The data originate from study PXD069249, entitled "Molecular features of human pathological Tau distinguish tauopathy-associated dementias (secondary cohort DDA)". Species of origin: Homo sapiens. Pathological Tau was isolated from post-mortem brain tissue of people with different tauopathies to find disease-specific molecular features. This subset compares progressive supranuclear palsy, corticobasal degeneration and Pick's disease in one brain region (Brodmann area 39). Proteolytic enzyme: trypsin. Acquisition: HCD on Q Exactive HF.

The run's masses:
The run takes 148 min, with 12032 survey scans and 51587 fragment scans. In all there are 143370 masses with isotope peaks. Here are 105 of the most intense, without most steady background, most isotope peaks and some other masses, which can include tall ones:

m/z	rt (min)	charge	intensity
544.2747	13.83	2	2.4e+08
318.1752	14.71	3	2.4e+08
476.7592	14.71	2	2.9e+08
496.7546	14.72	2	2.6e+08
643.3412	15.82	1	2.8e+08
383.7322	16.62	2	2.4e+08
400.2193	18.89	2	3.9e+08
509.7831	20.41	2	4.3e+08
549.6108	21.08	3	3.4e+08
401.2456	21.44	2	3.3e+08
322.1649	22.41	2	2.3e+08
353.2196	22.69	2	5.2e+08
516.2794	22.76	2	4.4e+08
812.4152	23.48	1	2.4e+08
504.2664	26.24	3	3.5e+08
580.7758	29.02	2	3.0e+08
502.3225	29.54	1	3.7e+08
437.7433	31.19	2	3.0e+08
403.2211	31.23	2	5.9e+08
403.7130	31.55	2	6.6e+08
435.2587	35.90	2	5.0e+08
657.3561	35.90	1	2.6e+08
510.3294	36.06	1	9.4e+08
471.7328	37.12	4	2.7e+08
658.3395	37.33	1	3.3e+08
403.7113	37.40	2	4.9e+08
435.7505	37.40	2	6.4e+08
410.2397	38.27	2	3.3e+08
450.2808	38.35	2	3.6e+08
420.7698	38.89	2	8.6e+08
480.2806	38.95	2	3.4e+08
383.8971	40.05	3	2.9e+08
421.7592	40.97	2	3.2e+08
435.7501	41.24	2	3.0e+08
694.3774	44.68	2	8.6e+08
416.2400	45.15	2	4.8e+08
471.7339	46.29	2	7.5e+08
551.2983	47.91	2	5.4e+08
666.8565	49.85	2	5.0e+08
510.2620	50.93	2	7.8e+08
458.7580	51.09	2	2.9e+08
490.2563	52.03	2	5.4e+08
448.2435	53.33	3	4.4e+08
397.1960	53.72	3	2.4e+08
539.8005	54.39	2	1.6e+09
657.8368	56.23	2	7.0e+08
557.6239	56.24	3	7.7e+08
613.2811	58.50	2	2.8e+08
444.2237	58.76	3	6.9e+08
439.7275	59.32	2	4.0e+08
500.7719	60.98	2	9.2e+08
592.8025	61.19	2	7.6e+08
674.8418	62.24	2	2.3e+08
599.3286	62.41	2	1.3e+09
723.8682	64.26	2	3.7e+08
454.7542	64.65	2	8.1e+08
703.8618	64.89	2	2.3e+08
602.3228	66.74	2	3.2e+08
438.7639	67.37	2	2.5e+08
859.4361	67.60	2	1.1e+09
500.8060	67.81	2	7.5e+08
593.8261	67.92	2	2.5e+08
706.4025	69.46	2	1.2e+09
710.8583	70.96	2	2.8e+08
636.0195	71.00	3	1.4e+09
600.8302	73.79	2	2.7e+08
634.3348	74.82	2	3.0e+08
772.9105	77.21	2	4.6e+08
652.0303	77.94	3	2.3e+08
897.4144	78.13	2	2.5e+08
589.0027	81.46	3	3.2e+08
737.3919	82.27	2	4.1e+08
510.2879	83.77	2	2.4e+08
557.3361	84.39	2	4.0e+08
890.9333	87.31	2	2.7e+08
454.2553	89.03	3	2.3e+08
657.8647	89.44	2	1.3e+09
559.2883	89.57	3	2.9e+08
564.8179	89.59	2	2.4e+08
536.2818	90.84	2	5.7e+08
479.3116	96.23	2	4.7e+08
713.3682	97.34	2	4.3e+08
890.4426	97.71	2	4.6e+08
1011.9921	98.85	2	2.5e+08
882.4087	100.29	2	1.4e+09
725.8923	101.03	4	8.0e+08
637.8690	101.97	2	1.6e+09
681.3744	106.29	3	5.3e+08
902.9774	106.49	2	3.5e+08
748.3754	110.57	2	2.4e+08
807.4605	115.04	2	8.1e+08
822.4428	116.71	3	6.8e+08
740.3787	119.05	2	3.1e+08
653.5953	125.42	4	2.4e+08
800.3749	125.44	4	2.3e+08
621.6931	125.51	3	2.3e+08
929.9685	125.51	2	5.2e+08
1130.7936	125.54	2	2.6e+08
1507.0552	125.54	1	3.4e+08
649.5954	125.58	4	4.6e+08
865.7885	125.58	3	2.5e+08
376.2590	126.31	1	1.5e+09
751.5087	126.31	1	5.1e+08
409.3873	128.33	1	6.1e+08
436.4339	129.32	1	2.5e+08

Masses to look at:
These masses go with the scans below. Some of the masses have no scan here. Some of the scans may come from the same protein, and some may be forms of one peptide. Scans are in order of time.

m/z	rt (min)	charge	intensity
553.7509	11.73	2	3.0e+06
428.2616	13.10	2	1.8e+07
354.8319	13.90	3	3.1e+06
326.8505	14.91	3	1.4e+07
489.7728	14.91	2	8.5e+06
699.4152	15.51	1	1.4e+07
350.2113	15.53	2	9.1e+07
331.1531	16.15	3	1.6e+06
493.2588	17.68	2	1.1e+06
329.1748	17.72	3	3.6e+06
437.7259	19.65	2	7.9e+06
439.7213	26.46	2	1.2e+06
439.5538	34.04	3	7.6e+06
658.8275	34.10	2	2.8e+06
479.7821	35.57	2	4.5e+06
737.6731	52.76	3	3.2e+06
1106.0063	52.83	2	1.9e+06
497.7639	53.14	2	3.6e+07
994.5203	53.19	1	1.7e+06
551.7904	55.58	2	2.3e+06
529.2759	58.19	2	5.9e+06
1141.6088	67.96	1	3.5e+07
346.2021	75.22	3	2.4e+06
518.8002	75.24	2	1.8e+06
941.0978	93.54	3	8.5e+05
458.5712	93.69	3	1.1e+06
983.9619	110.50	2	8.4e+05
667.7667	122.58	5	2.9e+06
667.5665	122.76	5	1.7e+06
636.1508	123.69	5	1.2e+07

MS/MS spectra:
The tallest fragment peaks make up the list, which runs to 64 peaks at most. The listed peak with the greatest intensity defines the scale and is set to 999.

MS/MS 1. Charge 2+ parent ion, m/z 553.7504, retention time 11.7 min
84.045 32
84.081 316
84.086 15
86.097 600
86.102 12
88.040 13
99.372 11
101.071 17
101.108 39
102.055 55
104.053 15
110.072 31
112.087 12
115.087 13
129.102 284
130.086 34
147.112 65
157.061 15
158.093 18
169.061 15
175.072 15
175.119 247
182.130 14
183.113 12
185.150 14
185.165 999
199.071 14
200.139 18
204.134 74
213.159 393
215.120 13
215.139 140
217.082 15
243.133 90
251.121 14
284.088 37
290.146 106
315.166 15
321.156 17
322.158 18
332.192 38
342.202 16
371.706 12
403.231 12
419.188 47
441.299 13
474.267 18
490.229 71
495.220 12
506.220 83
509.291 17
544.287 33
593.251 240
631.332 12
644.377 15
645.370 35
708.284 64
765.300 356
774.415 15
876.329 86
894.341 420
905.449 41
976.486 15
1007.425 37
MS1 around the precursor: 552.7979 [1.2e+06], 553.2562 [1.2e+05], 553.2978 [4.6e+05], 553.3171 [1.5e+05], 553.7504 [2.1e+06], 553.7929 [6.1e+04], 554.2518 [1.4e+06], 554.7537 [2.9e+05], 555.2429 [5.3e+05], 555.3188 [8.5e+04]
Suggested sequence: VLEGDSSEDR (99%)
Peak annotations: 84.05 is imm E-18, 86.10 is imm L/I, 88.04 is imm D, 102.06 is imm E, 112.09 is imm R-17, 157.06 is int. SS-18, 158.09 is y1-17, 175.07 is int. SS, 175.12 is y1, 185.17 is a2, 199.07 is int. SE-18, 213.16 is b2, 215.14 is int. LE-28, 217.08 is int. SE, 243.13 is int. LE, 290.15 is y2, 342.20 is b3, 419.19 is y3, 506.22 is y4, 593.25 is y5, 708.28 is y6, 765.30 is y7, 876.33 is y8-18, 894.34 is y8, 1007.43 is y9

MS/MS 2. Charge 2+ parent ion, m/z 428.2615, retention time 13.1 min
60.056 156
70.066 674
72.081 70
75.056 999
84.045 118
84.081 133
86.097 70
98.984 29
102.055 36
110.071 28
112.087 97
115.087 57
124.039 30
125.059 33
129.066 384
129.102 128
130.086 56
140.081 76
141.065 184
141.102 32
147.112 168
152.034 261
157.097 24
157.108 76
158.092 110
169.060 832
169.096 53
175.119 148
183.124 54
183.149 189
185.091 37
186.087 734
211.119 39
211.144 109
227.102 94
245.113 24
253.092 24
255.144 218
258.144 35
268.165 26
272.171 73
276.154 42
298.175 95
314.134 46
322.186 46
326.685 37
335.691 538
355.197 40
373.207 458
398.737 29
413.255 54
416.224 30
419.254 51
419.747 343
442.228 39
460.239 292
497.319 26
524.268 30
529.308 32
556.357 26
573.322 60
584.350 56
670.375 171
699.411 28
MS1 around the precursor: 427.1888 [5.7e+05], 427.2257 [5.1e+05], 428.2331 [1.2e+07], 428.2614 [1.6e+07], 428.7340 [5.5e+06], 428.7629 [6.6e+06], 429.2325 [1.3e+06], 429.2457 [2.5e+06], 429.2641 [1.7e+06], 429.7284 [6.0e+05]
Suggested sequence: RAVLGSPR (99%)
Peak annotations: 70.07 is imm P, 72.08 is imm V, 86.10 is imm L/I, 112.09 is imm R-17, 157.11 is y1-18, 158.09 is y1-17, 175.12 is y1, 211.12 is b2-17, 255.14 is y2-17, 258.14 is int. LGS, 272.17 is y2, 355.20 is int. LGSP, 416.22 is y4, 419.25 is p-18(2+), 419.75 is p-17(2+), 497.32 is b5, 529.31 is y5, 556.36 is a6, 584.35 is b6, 699.41 is y7
Likely interfering peptide: GQPLSPEK (2+), giving 147.11 is y1, 186.09 is b2, 276.15 is y2, 373.21 is y3, 460.24 is y4, 573.32 is y5, 670.38 is y6

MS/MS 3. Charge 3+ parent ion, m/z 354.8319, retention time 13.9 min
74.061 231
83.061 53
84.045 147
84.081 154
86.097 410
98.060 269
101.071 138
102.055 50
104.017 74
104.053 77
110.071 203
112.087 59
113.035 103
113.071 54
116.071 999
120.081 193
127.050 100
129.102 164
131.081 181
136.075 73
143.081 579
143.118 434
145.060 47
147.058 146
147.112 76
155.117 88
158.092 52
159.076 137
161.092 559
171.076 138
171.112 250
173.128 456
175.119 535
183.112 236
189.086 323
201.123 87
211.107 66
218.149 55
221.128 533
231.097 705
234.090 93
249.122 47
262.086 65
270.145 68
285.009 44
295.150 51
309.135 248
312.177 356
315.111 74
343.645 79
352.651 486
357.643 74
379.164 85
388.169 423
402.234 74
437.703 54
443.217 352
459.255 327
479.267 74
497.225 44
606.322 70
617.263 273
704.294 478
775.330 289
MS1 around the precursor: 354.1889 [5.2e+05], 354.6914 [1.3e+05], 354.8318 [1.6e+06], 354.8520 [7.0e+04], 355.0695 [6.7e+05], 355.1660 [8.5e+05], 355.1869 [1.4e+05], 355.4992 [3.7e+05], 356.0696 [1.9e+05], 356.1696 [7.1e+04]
Suggested sequence: STVASC[+71.0371]MHR (99%)
Peak annotations: 74.06 is imm T, 104.05 is imm M, 110.07 is imm H, 112.09 is imm R-17, 158.09 is y1-17, 161.09 is a2, 171.08 is b2-18, 175.12 is y1, 189.09 is b2, 270.15 is b3-18, 295.15 is y2-17, 309.14 is y4(2+), 312.18 is y2, 343.65 is y5-18(2+), 352.65 is y5(2+), 379.16 is y6-18(2+), 388.17 is y6(2+), 437.70 is y7(2+), 443.22 is y3, 617.26 is y4, 704.29 is y5, 775.33 is y6

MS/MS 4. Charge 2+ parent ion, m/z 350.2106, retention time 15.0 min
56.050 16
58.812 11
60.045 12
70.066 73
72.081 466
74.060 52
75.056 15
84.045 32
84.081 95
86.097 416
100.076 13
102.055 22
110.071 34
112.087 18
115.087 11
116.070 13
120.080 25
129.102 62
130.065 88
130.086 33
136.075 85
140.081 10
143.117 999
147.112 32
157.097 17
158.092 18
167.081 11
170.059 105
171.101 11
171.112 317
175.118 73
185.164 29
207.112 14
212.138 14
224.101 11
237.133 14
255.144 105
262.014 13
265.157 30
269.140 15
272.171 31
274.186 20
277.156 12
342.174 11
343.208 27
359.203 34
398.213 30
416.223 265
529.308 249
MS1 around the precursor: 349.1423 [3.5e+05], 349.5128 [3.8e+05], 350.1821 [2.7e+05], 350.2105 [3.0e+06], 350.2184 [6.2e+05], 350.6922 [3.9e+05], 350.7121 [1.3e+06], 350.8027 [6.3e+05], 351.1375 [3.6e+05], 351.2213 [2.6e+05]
Against scan 2, this peptide measures about 156.10 Da lighter. Shared peaks include that scan's y1, y2, y4 and y5.
Suggested sequence: AVLGSPR (99%)
Peak annotations: 60.05 is imm S, 70.07 is imm P, 72.08 is imm V, 86.10 is imm L/I, 112.09 is imm R-17, 143.12 is a2, 158.09 is y1-17, 171.11 is b2, 175.12 is y1, 255.14 is y2-17, 265.16 is y5(2+), 272.17 is y2, 342.17 is y3-17, 359.20 is y3, 398.21 is y4-18, 416.22 is y4, 529.31 is y5

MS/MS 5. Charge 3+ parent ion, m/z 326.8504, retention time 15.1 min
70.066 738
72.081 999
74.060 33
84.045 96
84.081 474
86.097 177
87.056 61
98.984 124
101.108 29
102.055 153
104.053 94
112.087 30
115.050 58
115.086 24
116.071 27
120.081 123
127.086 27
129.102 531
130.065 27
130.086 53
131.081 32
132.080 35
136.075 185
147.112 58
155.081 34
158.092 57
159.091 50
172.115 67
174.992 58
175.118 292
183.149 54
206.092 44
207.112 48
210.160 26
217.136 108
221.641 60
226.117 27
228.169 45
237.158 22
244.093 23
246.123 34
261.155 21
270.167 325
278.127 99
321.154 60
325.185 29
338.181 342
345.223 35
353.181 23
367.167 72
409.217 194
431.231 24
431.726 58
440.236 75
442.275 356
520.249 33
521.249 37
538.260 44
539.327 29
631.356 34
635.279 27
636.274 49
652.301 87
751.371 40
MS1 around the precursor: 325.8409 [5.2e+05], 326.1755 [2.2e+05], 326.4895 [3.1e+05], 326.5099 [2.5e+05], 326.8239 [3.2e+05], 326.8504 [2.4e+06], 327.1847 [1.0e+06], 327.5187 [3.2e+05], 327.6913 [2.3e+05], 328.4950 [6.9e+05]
Suggested sequence: VKVNEAYR (99%)
Peak annotations: 72.08 is imm V, 84.05 is imm E-18, 84.08 is imm K-17, 87.06 is imm N, 101.11 is imm K, 102.06 is imm E, 112.09 is imm R-17, 136.08 is imm Y, 158.09 is y1-17, 175.12 is y1, 210.16 is b2-18, 228.17 is b2, 321.15 is y2-17, 338.18 is y2, 409.22 is y3, 431.23 is y7-18(2+), 431.73 is y7-17(2+), 440.24 is y7(2+), 520.25 is y4-18, 538.26 is y4, 635.28 is y5-17, 652.30 is y5, 751.37 is y6

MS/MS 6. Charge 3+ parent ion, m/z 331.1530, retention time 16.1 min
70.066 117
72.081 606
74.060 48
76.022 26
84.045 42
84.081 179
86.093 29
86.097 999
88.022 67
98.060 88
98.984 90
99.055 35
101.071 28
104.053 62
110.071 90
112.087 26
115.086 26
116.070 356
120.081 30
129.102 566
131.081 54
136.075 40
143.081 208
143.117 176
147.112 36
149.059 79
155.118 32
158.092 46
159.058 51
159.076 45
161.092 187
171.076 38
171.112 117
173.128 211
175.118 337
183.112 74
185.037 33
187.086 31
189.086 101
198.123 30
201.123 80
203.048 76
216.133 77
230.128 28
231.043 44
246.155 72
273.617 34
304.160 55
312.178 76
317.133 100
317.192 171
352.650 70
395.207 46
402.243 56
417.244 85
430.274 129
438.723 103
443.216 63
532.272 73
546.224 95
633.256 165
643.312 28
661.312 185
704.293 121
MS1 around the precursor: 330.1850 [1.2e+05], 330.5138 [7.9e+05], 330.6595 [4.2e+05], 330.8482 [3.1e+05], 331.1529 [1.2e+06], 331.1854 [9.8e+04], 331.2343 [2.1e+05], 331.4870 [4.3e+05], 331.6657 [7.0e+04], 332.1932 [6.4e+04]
Relative to scan 3, the neutral mass is about 71.04 Da lighter. Recurring here: scan 3's b2, y1, y2 and y3. Shifted by that mass, divided by the ion's charge: scan 3's y4 to 546.22, y4(2+) to 273.62, y5 to 633.26, y5(2+) to 317.13, y6 to 704.29.
Suggested sequence: STVASCMHR (99%)
Peak annotations: 72.08 is imm V, 74.06 is imm T, 104.05 is imm M, 110.07 is imm H, 112.09 is imm R-17, 158.09 is y1-17, 161.09 is a2, 171.08 is b2-18, 175.12 is y1, 189.09 is b2, 273.62 is y4(2+), 312.18 is y2, 317.13 is y5(2+), 352.65 is y6(2+), 443.22 is y3, 546.22 is y4, 633.26 is y5, 704.29 is y6

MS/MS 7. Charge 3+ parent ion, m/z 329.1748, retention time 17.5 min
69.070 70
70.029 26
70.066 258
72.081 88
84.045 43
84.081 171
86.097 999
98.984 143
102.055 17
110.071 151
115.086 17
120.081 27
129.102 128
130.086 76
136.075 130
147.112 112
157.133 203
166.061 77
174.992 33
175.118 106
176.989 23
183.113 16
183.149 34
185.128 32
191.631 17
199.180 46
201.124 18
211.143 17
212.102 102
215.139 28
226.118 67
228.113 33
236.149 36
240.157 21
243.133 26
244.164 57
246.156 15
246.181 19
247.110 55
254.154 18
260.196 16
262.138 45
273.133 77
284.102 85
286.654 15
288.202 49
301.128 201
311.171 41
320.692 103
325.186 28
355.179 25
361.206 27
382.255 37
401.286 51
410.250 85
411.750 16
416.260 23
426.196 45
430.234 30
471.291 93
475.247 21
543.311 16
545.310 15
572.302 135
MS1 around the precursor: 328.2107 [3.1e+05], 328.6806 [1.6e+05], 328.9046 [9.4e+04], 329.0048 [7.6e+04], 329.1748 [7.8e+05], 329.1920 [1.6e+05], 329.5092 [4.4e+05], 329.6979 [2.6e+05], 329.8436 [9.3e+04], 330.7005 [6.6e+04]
Suggested sequence: IYHPNVDK (99%)
Peak annotations: 70.07 is imm P, 72.08 is imm V, 84.08 is imm K-17, 86.10 is imm L/I, 110.07 is imm H, 129.10 is y1-18, 130.09 is y1-17, 136.08 is imm Y, 147.11 is y1, 212.10 is int. PN, 262.14 is y2, 273.13 is int. YH-28, 286.65 is y5(2+), 301.13 is int. YH, 311.17 is int. PNV, 355.18 is y6(2+), 361.21 is y3, 426.20 is int. PNVD, 475.25 is y4, 572.30 is y5

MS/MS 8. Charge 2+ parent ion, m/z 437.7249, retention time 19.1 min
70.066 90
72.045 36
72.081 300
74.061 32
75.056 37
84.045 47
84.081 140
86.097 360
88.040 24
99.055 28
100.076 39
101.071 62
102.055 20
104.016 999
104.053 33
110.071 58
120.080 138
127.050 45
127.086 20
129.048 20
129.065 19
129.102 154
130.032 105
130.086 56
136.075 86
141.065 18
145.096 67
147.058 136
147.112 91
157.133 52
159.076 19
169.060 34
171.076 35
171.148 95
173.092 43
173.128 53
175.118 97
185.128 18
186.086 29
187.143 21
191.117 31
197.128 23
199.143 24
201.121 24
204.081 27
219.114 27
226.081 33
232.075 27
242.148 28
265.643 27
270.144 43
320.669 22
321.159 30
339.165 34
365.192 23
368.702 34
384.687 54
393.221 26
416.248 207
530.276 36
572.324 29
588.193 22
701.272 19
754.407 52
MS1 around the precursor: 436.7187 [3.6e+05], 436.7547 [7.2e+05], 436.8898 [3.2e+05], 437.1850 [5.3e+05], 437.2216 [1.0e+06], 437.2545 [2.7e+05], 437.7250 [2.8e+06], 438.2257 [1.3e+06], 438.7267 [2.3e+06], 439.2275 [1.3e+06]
Suggested sequence: unassigned

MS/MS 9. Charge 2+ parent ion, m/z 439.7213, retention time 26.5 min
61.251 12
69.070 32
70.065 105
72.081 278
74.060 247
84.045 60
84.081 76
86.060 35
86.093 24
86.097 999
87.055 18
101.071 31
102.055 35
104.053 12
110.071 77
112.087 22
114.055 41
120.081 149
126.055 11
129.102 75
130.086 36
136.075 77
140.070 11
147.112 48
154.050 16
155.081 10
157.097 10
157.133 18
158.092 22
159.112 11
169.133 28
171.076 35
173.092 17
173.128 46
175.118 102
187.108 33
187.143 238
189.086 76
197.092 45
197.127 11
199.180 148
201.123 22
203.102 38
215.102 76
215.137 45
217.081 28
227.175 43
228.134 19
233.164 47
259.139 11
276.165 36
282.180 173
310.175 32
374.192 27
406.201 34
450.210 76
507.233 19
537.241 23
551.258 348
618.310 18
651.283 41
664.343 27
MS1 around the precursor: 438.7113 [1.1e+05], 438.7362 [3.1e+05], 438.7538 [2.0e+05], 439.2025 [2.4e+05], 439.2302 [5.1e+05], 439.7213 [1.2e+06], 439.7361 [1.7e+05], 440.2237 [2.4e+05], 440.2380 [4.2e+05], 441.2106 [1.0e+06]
Suggested sequence: [+42.0106]-ATITC[+71.0371]TR (90%)
Peak annotations: 74.06 is imm T, 86.06 is a1, 86.10 is imm L/I, 112.09 is imm R-17, 114.06 is b1, 158.09 is y1-17, 175.12 is y1, 187.11 is a2, 187.14 is int. TI-28, 197.09 is b2-18, 197.13 is int. TI-18, 215.10 is b2, 215.14 is int. TI, 259.14 is y2-17, 276.17 is y2, 310.18 is b3-18, 374.19 is y6-18(2+), 450.21 is y3, 551.26 is y4, 664.34 is y5

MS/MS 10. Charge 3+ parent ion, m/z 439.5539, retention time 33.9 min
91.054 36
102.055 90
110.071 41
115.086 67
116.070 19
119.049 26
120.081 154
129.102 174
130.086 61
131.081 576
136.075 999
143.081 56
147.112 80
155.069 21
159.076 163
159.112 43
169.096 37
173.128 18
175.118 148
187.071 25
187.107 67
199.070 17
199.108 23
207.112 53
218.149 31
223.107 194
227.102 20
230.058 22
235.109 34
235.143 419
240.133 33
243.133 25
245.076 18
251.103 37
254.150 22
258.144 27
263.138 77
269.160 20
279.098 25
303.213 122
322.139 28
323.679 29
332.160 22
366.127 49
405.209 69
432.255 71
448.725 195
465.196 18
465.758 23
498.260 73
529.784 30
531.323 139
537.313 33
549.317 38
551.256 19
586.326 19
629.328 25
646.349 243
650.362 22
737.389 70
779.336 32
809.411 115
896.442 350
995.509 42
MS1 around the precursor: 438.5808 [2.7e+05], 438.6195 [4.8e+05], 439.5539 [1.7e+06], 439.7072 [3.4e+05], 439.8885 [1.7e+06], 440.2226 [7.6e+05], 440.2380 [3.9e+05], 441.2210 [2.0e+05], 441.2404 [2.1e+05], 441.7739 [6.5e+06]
Suggested sequence: SAYVSYDVQ[+0.9840]KR (99%)
Peak annotations: 131.08 is a2, 136.08 is imm Y, 159.08 is b2, 159.11 is int. VS-28, 169.10 is int. VS-18, 175.12 is y1, 187.11 is int. VS, 207.11 is int. AY-28, 223.11 is int. SY-28, 235.11 is int. AY, 235.14 is int. YV-28, 251.10 is int. SY, 258.14 is int. Q[+0.9840]K, 263.14 is int. YV, 279.10 is int. YD, 303.21 is y2, 322.14 is b3, 323.68 is y5(2+), 366.13 is int. SYD, 405.21 is y6(2+), 432.26 is y3, 448.73 is y7(2+), 465.20 is int. VSYD, 498.26 is y8(2+), 531.32 is y4, 629.33 is y5-17, 646.35 is y5, 809.41 is y6, 896.44 is y7, 995.51 is y8

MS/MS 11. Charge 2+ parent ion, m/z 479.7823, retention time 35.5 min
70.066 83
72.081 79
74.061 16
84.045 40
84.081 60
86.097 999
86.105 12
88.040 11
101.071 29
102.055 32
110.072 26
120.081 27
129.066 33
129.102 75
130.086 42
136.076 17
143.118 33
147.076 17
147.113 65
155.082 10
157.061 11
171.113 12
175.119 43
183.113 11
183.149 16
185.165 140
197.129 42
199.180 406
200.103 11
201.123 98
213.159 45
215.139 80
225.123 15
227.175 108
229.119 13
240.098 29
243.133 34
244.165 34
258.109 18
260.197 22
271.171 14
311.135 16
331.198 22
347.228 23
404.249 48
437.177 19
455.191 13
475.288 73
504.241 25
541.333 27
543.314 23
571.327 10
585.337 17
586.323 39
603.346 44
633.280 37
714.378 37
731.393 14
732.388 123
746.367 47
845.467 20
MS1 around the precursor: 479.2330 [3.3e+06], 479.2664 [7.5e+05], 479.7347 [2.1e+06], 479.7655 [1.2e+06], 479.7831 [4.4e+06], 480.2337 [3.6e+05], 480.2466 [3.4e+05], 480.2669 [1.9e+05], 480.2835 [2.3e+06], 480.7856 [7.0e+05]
Suggested sequence: LLEQAGSLK (99%)
Peak annotations: 84.05 is imm E-18, 84.08 is imm K-17, 86.10 is imm L/I, 101.07 is imm Q, 102.06 is imm E, 129.07 is int. AG, 129.10 is y1-18, 130.09 is y1-17, 147.11 is y1, 183.11 is int. SL-18, 199.18 is a2, 200.10 is int. QA, 201.12 is int. SL, 215.14 is int. LE-28, 225.12 is int. LE-18, 227.18 is b2, 240.10 is int. EQ-18, 243.13 is int. LE, 258.11 is int. EQ, 260.20 is y2, 347.23 is y3, 404.25 is y4, 475.29 is y5, 585.34 is y6-18, 586.32 is y6-17, 603.35 is y6, 714.38 is y7-18, 732.39 is y7, 845.47 is y8

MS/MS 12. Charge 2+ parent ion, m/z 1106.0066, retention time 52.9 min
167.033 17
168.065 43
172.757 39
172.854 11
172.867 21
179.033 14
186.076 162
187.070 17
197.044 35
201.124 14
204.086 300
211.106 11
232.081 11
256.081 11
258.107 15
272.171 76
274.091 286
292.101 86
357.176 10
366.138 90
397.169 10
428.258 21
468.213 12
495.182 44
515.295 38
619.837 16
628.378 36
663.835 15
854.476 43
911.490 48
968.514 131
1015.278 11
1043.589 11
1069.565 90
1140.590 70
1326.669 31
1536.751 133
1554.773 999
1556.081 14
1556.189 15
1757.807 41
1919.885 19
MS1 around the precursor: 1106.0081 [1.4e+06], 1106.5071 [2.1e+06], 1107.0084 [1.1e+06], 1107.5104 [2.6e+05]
Suggested sequence: EVGEATGGPELSGVPR with O-linked sugar of composition HexNAc1Hex1NeuAc1 (+656.228 Da) (unlocalised) (90%)
Peak annotations: 168.07 is ox HexNAc-2H2O, 186.08 is ox HexNAc-H2O, 187.07 is int. GE, 201.12 is a2, 204.09 is ox HexNAc, 211.11 is b2-18, 258.11 is int. GEA, 272.17 is y2, 274.09 is ox NeuAc-H2O, 292.10 is ox NeuAc, 357.18 is int. VGEA, 366.14 is ox HexHexNAc, 397.17 is b4-18, 428.26 is y4, 468.21 is b5-18, 515.30 is y5, 628.38 is y6, 663.84 is y14(2+), 854.48 is y8, 911.49 is y9, 968.51 is y10, 1069.57 is y11, 1140.59 is y12, 1326.67 is y14, 1554.77 is Y0

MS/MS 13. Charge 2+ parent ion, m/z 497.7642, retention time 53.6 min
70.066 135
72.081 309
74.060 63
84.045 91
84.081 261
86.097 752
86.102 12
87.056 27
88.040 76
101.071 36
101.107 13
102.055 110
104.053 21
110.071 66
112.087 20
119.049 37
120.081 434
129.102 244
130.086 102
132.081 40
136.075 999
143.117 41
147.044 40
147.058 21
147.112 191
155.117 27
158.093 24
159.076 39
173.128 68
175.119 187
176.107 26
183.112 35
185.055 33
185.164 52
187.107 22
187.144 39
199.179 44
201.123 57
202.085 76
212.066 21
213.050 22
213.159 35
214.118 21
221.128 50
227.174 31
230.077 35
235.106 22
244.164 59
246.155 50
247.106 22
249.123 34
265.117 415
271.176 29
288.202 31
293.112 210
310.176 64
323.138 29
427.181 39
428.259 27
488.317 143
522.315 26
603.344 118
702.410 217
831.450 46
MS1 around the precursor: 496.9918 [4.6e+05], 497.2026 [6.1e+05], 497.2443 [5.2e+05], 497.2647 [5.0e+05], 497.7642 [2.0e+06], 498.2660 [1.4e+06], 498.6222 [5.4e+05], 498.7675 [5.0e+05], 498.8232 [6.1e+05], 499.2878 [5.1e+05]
Suggested sequence: YEVDTVLR (99%)
Peak annotations: 72.08 is imm V, 74.06 is imm T, 84.05 is imm E-18, 86.10 is imm L/I, 88.04 is imm D, 102.06 is imm E, 112.09 is imm R-17, 136.08 is imm Y, 158.09 is y1-17, 173.13 is int. TV-28, 175.12 is y1, 183.11 is int. TV-18, 185.16 is int. VL-28, 201.12 is int. TV, 213.16 is int. VL, 265.12 is a2, 271.18 is y2-17, 288.20 is y2, 293.11 is b2, 488.32 is y4, 603.34 is y5, 702.41 is y6, 831.45 is y7

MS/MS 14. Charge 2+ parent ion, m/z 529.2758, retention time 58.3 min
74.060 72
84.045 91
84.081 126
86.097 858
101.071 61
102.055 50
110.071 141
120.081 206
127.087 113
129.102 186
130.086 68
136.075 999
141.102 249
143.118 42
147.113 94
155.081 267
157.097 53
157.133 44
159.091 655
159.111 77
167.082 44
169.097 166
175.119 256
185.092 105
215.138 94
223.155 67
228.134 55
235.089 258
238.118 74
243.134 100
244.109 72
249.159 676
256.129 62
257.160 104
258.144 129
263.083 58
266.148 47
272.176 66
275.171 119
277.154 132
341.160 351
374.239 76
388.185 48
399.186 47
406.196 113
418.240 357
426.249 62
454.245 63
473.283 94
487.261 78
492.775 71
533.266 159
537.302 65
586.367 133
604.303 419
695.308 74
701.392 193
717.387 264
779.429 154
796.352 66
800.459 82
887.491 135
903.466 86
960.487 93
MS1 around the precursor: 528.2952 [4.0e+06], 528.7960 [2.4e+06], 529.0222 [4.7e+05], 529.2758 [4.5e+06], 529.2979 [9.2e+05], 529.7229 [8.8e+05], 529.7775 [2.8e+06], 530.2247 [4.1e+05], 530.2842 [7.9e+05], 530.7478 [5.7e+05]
Suggested sequence: PGWLADGSVR (99%)
Peak annotations: 86.10 is imm L/I, 127.09 is a2, 155.08 is b2, 159.09 is imm W, 175.12 is y1, 257.16 is y2-17, 341.16 is b3, 418.24 is y4, 426.25 is a4, 454.25 is b4, 533.27 is y5, 604.30 is y6, 717.39 is y7, 903.47 is y8, 960.49 is y9

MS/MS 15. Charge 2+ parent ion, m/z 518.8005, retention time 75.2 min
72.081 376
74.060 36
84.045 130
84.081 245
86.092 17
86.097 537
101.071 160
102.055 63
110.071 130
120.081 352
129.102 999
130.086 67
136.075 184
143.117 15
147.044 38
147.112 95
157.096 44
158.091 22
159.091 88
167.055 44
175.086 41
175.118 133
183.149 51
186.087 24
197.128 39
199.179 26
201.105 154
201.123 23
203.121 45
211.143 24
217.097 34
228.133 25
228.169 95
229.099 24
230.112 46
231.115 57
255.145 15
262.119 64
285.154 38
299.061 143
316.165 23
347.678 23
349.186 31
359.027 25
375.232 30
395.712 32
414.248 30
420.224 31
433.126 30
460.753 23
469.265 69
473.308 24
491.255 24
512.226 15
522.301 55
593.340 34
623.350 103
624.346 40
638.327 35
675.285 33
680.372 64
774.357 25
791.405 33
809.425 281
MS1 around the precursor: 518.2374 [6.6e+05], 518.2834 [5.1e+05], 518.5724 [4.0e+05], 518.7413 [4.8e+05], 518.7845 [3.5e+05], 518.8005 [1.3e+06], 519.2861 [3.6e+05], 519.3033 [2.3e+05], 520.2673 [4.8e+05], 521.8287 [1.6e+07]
Suggested sequence: VKWTFLSR (99%)
Peak annotations: 72.08 is imm V, 74.06 is imm T, 84.08 is imm K-17, 86.10 is imm L/I, 120.08 is imm F, 158.09 is y1-17, 159.09 is imm W, 175.12 is y1, 211.14 is b2-17, 228.17 is b2, 375.23 is y3, 414.25 is b3, 460.75 is y7-17(2+), 469.27 is y7(2+), 522.30 is y4, 623.35 is y5, 809.43 is y6

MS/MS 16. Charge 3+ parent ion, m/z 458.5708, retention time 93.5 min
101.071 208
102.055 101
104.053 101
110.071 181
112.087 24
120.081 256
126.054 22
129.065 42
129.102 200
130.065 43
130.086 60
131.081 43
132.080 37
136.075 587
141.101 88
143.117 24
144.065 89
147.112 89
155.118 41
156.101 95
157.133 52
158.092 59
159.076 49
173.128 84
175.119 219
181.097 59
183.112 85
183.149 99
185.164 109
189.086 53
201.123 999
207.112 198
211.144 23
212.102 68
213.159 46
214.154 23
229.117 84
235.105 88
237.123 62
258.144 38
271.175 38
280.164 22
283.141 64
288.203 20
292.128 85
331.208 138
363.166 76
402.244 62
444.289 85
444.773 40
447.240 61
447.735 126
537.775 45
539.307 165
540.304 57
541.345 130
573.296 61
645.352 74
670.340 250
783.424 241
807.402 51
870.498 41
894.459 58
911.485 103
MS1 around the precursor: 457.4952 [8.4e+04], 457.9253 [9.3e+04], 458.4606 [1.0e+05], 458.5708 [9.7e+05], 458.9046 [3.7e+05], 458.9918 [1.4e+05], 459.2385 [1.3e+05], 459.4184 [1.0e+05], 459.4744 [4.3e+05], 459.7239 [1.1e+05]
Suggested sequence: DIAYQLMHNIR (99%)
Peak annotations: 101.07 is imm Q, 104.05 is imm M, 110.07 is imm H, 112.09 is imm R-17, 136.08 is imm Y, 158.09 is y1-17, 175.12 is y1, 201.12 is a2, 207.11 is int. AY-28, 229.12 is b2, 235.11 is int. AY, 271.18 is y2-17, 288.20 is y2, 292.13 is int. YQ, 363.17 is int. AYQ, 402.24 is y3, 447.74 is y7-17(2+), 537.78 is y8(2+), 539.31 is y4, 573.30 is y9(2+), 670.34 is y5, 783.42 is y6, 894.46 is y7-17, 911.49 is y7

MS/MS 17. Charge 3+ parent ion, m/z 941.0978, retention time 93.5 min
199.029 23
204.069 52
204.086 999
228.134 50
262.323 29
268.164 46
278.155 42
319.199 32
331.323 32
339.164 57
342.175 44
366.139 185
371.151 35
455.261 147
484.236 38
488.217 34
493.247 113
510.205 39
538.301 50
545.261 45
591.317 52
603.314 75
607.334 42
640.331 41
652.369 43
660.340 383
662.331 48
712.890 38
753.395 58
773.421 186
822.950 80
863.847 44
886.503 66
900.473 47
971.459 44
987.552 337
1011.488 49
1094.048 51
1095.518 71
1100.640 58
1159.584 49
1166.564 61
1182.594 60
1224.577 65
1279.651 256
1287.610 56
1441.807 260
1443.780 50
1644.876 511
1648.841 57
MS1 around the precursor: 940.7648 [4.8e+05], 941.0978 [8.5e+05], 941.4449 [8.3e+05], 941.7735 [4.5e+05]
Suggested sequence: LNN[+1378.4757]ITIIGPLDMK selected as M+1 (90%)
Peak annotations: 204.09 is ox HexNAc, 228.13 is b2, 268.16 is int. IGP, 278.16 is y2, 342.18 is b3, 366.14 is ox HexHexNAc, 455.26 is b4, 538.30 is b5-18, 603.31 is y5, 652.37 is b6-17, 660.34 is y6, 773.42 is y7, 822.95 is Y1(2+), 886.50 is y8, 987.55 is y9, 1100.64 is y10, 1441.81 is Y0, 1644.88 is Y1

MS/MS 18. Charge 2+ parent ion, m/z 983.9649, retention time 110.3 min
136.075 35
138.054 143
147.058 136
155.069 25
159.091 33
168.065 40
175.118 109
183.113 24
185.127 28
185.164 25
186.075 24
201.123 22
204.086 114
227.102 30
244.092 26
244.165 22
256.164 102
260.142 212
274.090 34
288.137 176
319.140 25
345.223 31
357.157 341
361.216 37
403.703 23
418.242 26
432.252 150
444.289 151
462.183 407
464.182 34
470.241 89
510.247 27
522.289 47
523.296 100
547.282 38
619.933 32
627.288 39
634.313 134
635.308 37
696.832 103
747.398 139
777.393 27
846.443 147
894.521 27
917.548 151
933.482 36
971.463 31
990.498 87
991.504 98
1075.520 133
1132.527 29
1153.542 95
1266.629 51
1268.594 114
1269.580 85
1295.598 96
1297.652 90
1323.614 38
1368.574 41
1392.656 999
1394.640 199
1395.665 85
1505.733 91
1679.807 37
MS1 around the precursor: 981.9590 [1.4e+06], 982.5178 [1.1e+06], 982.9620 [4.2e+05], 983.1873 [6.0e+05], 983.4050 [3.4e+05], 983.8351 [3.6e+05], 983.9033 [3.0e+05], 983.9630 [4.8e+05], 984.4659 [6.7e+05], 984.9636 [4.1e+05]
Suggested sequence: C[+71.0371]LC[+71.0371]LPGYGGDLC[+71.0371]DVGLR (99%)
Peak annotations: 136.08 is imm Y, 147.06 is a1, 175.12 is y1, 260.14 is a2, 288.14 is b2, 345.22 is y3, 444.29 is y4, 462.18 is b3, 696.83 is y13(2+), 846.44 is y7, 1075.52 is y10, 1295.60 is y12, 1392.66 is y13, 1505.73 is y14, 1679.81 is y15

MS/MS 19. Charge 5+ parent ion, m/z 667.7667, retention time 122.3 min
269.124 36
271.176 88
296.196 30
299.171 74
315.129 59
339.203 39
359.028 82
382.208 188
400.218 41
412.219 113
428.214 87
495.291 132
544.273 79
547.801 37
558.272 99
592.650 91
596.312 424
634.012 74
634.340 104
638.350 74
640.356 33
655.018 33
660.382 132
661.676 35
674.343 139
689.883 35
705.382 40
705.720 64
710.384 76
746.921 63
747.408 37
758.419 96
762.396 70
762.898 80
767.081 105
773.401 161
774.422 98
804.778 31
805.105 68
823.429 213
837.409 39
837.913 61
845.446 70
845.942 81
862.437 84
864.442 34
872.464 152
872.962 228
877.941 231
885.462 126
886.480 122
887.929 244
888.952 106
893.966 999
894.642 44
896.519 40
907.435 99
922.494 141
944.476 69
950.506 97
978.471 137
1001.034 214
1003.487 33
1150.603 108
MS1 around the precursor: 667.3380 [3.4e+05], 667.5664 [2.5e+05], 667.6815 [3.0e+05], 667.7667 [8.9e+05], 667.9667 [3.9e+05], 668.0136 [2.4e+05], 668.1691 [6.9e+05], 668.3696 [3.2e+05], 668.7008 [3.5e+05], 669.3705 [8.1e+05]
Suggested sequence: IAGDAPLQGVLGGALTIPC[+71.0371]HVHYLRPPPSRR selected as M+2 (45%)
Peak annotations: 400.22 is a5, 428.21 is b5, 638.35 is b7, 823.43 is b9, 922.49 is b10

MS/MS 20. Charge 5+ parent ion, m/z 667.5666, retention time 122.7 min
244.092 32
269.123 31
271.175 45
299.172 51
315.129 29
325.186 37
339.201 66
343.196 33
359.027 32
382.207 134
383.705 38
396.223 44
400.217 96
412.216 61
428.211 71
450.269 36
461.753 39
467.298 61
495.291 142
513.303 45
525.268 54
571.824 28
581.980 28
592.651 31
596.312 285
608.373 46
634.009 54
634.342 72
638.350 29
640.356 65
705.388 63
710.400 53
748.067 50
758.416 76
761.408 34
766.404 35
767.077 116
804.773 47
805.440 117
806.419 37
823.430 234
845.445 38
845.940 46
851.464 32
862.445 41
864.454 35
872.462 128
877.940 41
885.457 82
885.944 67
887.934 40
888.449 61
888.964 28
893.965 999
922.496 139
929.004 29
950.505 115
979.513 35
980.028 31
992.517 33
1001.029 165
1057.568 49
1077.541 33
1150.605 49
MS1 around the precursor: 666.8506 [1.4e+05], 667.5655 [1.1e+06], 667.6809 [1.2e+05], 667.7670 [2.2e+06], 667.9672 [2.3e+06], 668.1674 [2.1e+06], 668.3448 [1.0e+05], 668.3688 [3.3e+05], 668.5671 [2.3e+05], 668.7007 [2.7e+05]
Suggested sequence: IAGDAPLQGVLGGALTIPC[+71.0371]HVHYLRPPPSR[+0.9840]R (50%); IAGDAPLQGVLGGALTIPC[+71.0371]HVHYLRPPPSRR[+0.9840] (25%)
These differ only in where the modification sits.
Peak annotations for the first candidate: 244.09 is int. AGD, 299.17 is int. LQG, 315.13 is int. AGDA, 339.20 is int. PLQ, 343.20 is int. GALT, 396.22 is int. PLQG, 400.22 is a5, 428.21 is b5, 495.29 is int. PLQGV, 525.27 is b6, 571.82 is y9(2+), 596.31 is y14(3+), 608.37 is int. PLQGVL, 634.01 is y15(3+), 634.34 is y15(3+) iso1, 638.35 is b7, 640.36 is y10(2+), 705.39 is y17(3+), 710.40 is y6, 748.07 is y19(3+), 758.42 is y12(2+), 766.40 is b8, 767.08 is y20(3+), 804.77 is y21(3+), 823.43 is b9, 845.45 is y13(2+), 845.94 is y13(2+) iso1, 885.46 is y14-17(2+), 893.97 is y14(2+), 922.50 is b10, 950.51 is y15(2+), 992.52 is y16-17(2+), 1001.03 is y16(2+), 1057.57 is y17(2+)

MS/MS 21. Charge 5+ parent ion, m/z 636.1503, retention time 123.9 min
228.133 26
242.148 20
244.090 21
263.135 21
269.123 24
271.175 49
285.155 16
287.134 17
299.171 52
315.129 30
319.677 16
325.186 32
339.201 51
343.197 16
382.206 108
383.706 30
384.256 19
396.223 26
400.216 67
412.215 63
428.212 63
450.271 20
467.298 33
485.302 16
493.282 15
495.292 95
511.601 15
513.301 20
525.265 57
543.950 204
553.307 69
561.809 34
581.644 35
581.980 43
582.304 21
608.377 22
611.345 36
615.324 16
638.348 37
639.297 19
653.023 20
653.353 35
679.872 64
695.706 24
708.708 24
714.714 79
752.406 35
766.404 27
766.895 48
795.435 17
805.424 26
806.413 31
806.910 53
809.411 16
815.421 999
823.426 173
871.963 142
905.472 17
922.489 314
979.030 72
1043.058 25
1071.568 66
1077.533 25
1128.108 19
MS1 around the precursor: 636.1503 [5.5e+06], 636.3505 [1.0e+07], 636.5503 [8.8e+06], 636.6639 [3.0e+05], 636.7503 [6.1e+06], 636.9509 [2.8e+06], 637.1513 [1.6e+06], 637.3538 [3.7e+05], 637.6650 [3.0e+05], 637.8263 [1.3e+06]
Suggested sequence: IAGDAPLQGVLGGALTIPC[+71.0371]HVHYLRPPPSR (99%)
Peak annotations: 228.13 is int. LGG, 242.15 is b3, 244.09 is int. AGD, 285.16 is int. QGV, 299.17 is int. LQG, 315.13 is int. AGDA, 339.20 is int. PLQ, 343.20 is int. GALT, 396.22 is int. PLQG, 400.22 is a5, 428.21 is b5, 493.28 is y8(2+), 495.29 is int. PLQGV, 511.60 is y12(3+), 525.27 is b6, 543.95 is y13(3+), 553.31 is y5, 561.81 is y9(2+), 581.64 is y14(3+), 581.98 is y14(3+) iso1, 608.38 is int. PLQGVL, 611.35 is y10(2+), 615.32 is y15(3+), 638.35 is b7, 653.02 is y16(3+), 653.35 is y16(3+) iso1, 679.87 is y11(2+), 695.71 is y18(3+), 714.71 is y19(3+), 752.41 is y20(3+), 766.40 is b8, 766.90 is y12(2+), 795.44 is a9, 805.42 is b9-18, 806.91 is y13-17(2+), 815.42 is y13(2+), 823.43 is b9, 871.96 is y14(2+), 905.47 is b10-17, 922.49 is b10, 979.03 is y16(2+), 1043.06 is y18(2+), 1071.57 is y19(2+), 1128.11 is y20(2+)

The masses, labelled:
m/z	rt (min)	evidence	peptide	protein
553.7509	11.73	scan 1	VLEGDSSEDR	BCAN
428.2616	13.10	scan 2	RAVLGSPR	BCAN
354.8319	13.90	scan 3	STVASC[+71.0371]MHR	CAMK2A
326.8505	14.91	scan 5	VKVNEAYR	BCAN
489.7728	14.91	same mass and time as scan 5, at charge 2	VKVNEAYR	BCAN
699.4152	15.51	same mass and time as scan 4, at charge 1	AVLGSPR	BCAN
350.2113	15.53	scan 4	AVLGSPR	BCAN
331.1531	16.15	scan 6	STVASCMHR	CAMK2A
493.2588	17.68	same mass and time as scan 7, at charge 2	IYHPNVDK	UBE2N (or a close relative)
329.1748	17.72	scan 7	IYHPNVDK	UBE2N (or a close relative)
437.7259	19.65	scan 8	no label	-
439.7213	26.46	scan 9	[+42.0106]-ATITC[+71.0371]TR	CAMK2A
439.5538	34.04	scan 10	SAYVSYDVQ[+0.9840]KR	TMEM106B
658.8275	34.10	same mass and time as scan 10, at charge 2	SAYVSYDVQ[+0.9840]KR	TMEM106B
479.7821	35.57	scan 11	LLEQAGSLK	CRYL1
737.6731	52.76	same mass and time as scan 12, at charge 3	EVGEATGGPELSGVPR + O-linked sugar of composition HexNAc1Hex1NeuAc1 (+656.228 Da) (site open)	BCAN
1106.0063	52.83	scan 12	EVGEATGGPELSGVPR with O-linked sugar of composition HexNAc1Hex1NeuAc1 (+656.228 Da) (unlocalised)	BCAN
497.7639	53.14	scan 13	YEVDTVLR	BCAN
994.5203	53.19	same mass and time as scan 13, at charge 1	YEVDTVLR	BCAN
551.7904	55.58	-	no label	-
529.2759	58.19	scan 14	PGWLADGSVR	BCAN (or a close relative)
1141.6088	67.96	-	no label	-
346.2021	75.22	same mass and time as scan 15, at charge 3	VKWTFLSR	BCAN
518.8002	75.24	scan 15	VKWTFLSR	BCAN
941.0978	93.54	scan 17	LNN[+1378.4757]ITIIGPLDMK selected as M+1	TMEM106B
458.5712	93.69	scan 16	DIAYQLMHNIR	ALPL
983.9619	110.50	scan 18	C[+71.0371]LC[+71.0371]LPGYGGDLC[+71.0371]DVGLR	BCAN
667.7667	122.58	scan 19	IAGDAPLQGVLGGALTIPC[+71.0371]HVHYLRPPPSRR selected as M+2 (only a guess)	BCAN, if the peptide is right
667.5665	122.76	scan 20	IAGDAPLQGVLGGALTIPC[+71.0371]HVHYLRPPPSR[+0.9840]R (uncertain)	BCAN, if the peptide is right
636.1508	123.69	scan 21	IAGDAPLQGVLGGALTIPC[+71.0371]HVHYLRPPPSR	BCAN

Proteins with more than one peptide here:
- Scans 1, 2, 4, 5, 12, 13, 14, 15, 18 and 21: 10 peptides of Brevican core protein (BCAN, Q96GW7). These scans cover residues 24-33, 39-84, 98-105, 303-312, 564-579, 670-686 and 834-841 of its 911 residues. 1 of the peptides could also come from a close relative. Scans 19 and 20 may belong here too.
- Scans 3, 6 and 9: 2 peptides of Calcium/calmodulin-dependent protein kinase type II subunit alpha (CAMK2A, Q9UQM7). These scans cover residues 2-8 and 275-283 of its 478 residues.
- Scans 10 and 17: 2 peptides of Transmembrane protein 106B (TMEM106B, Q9NUM4). These scans cover residues 130-140 and 181-193 of its 274 residues.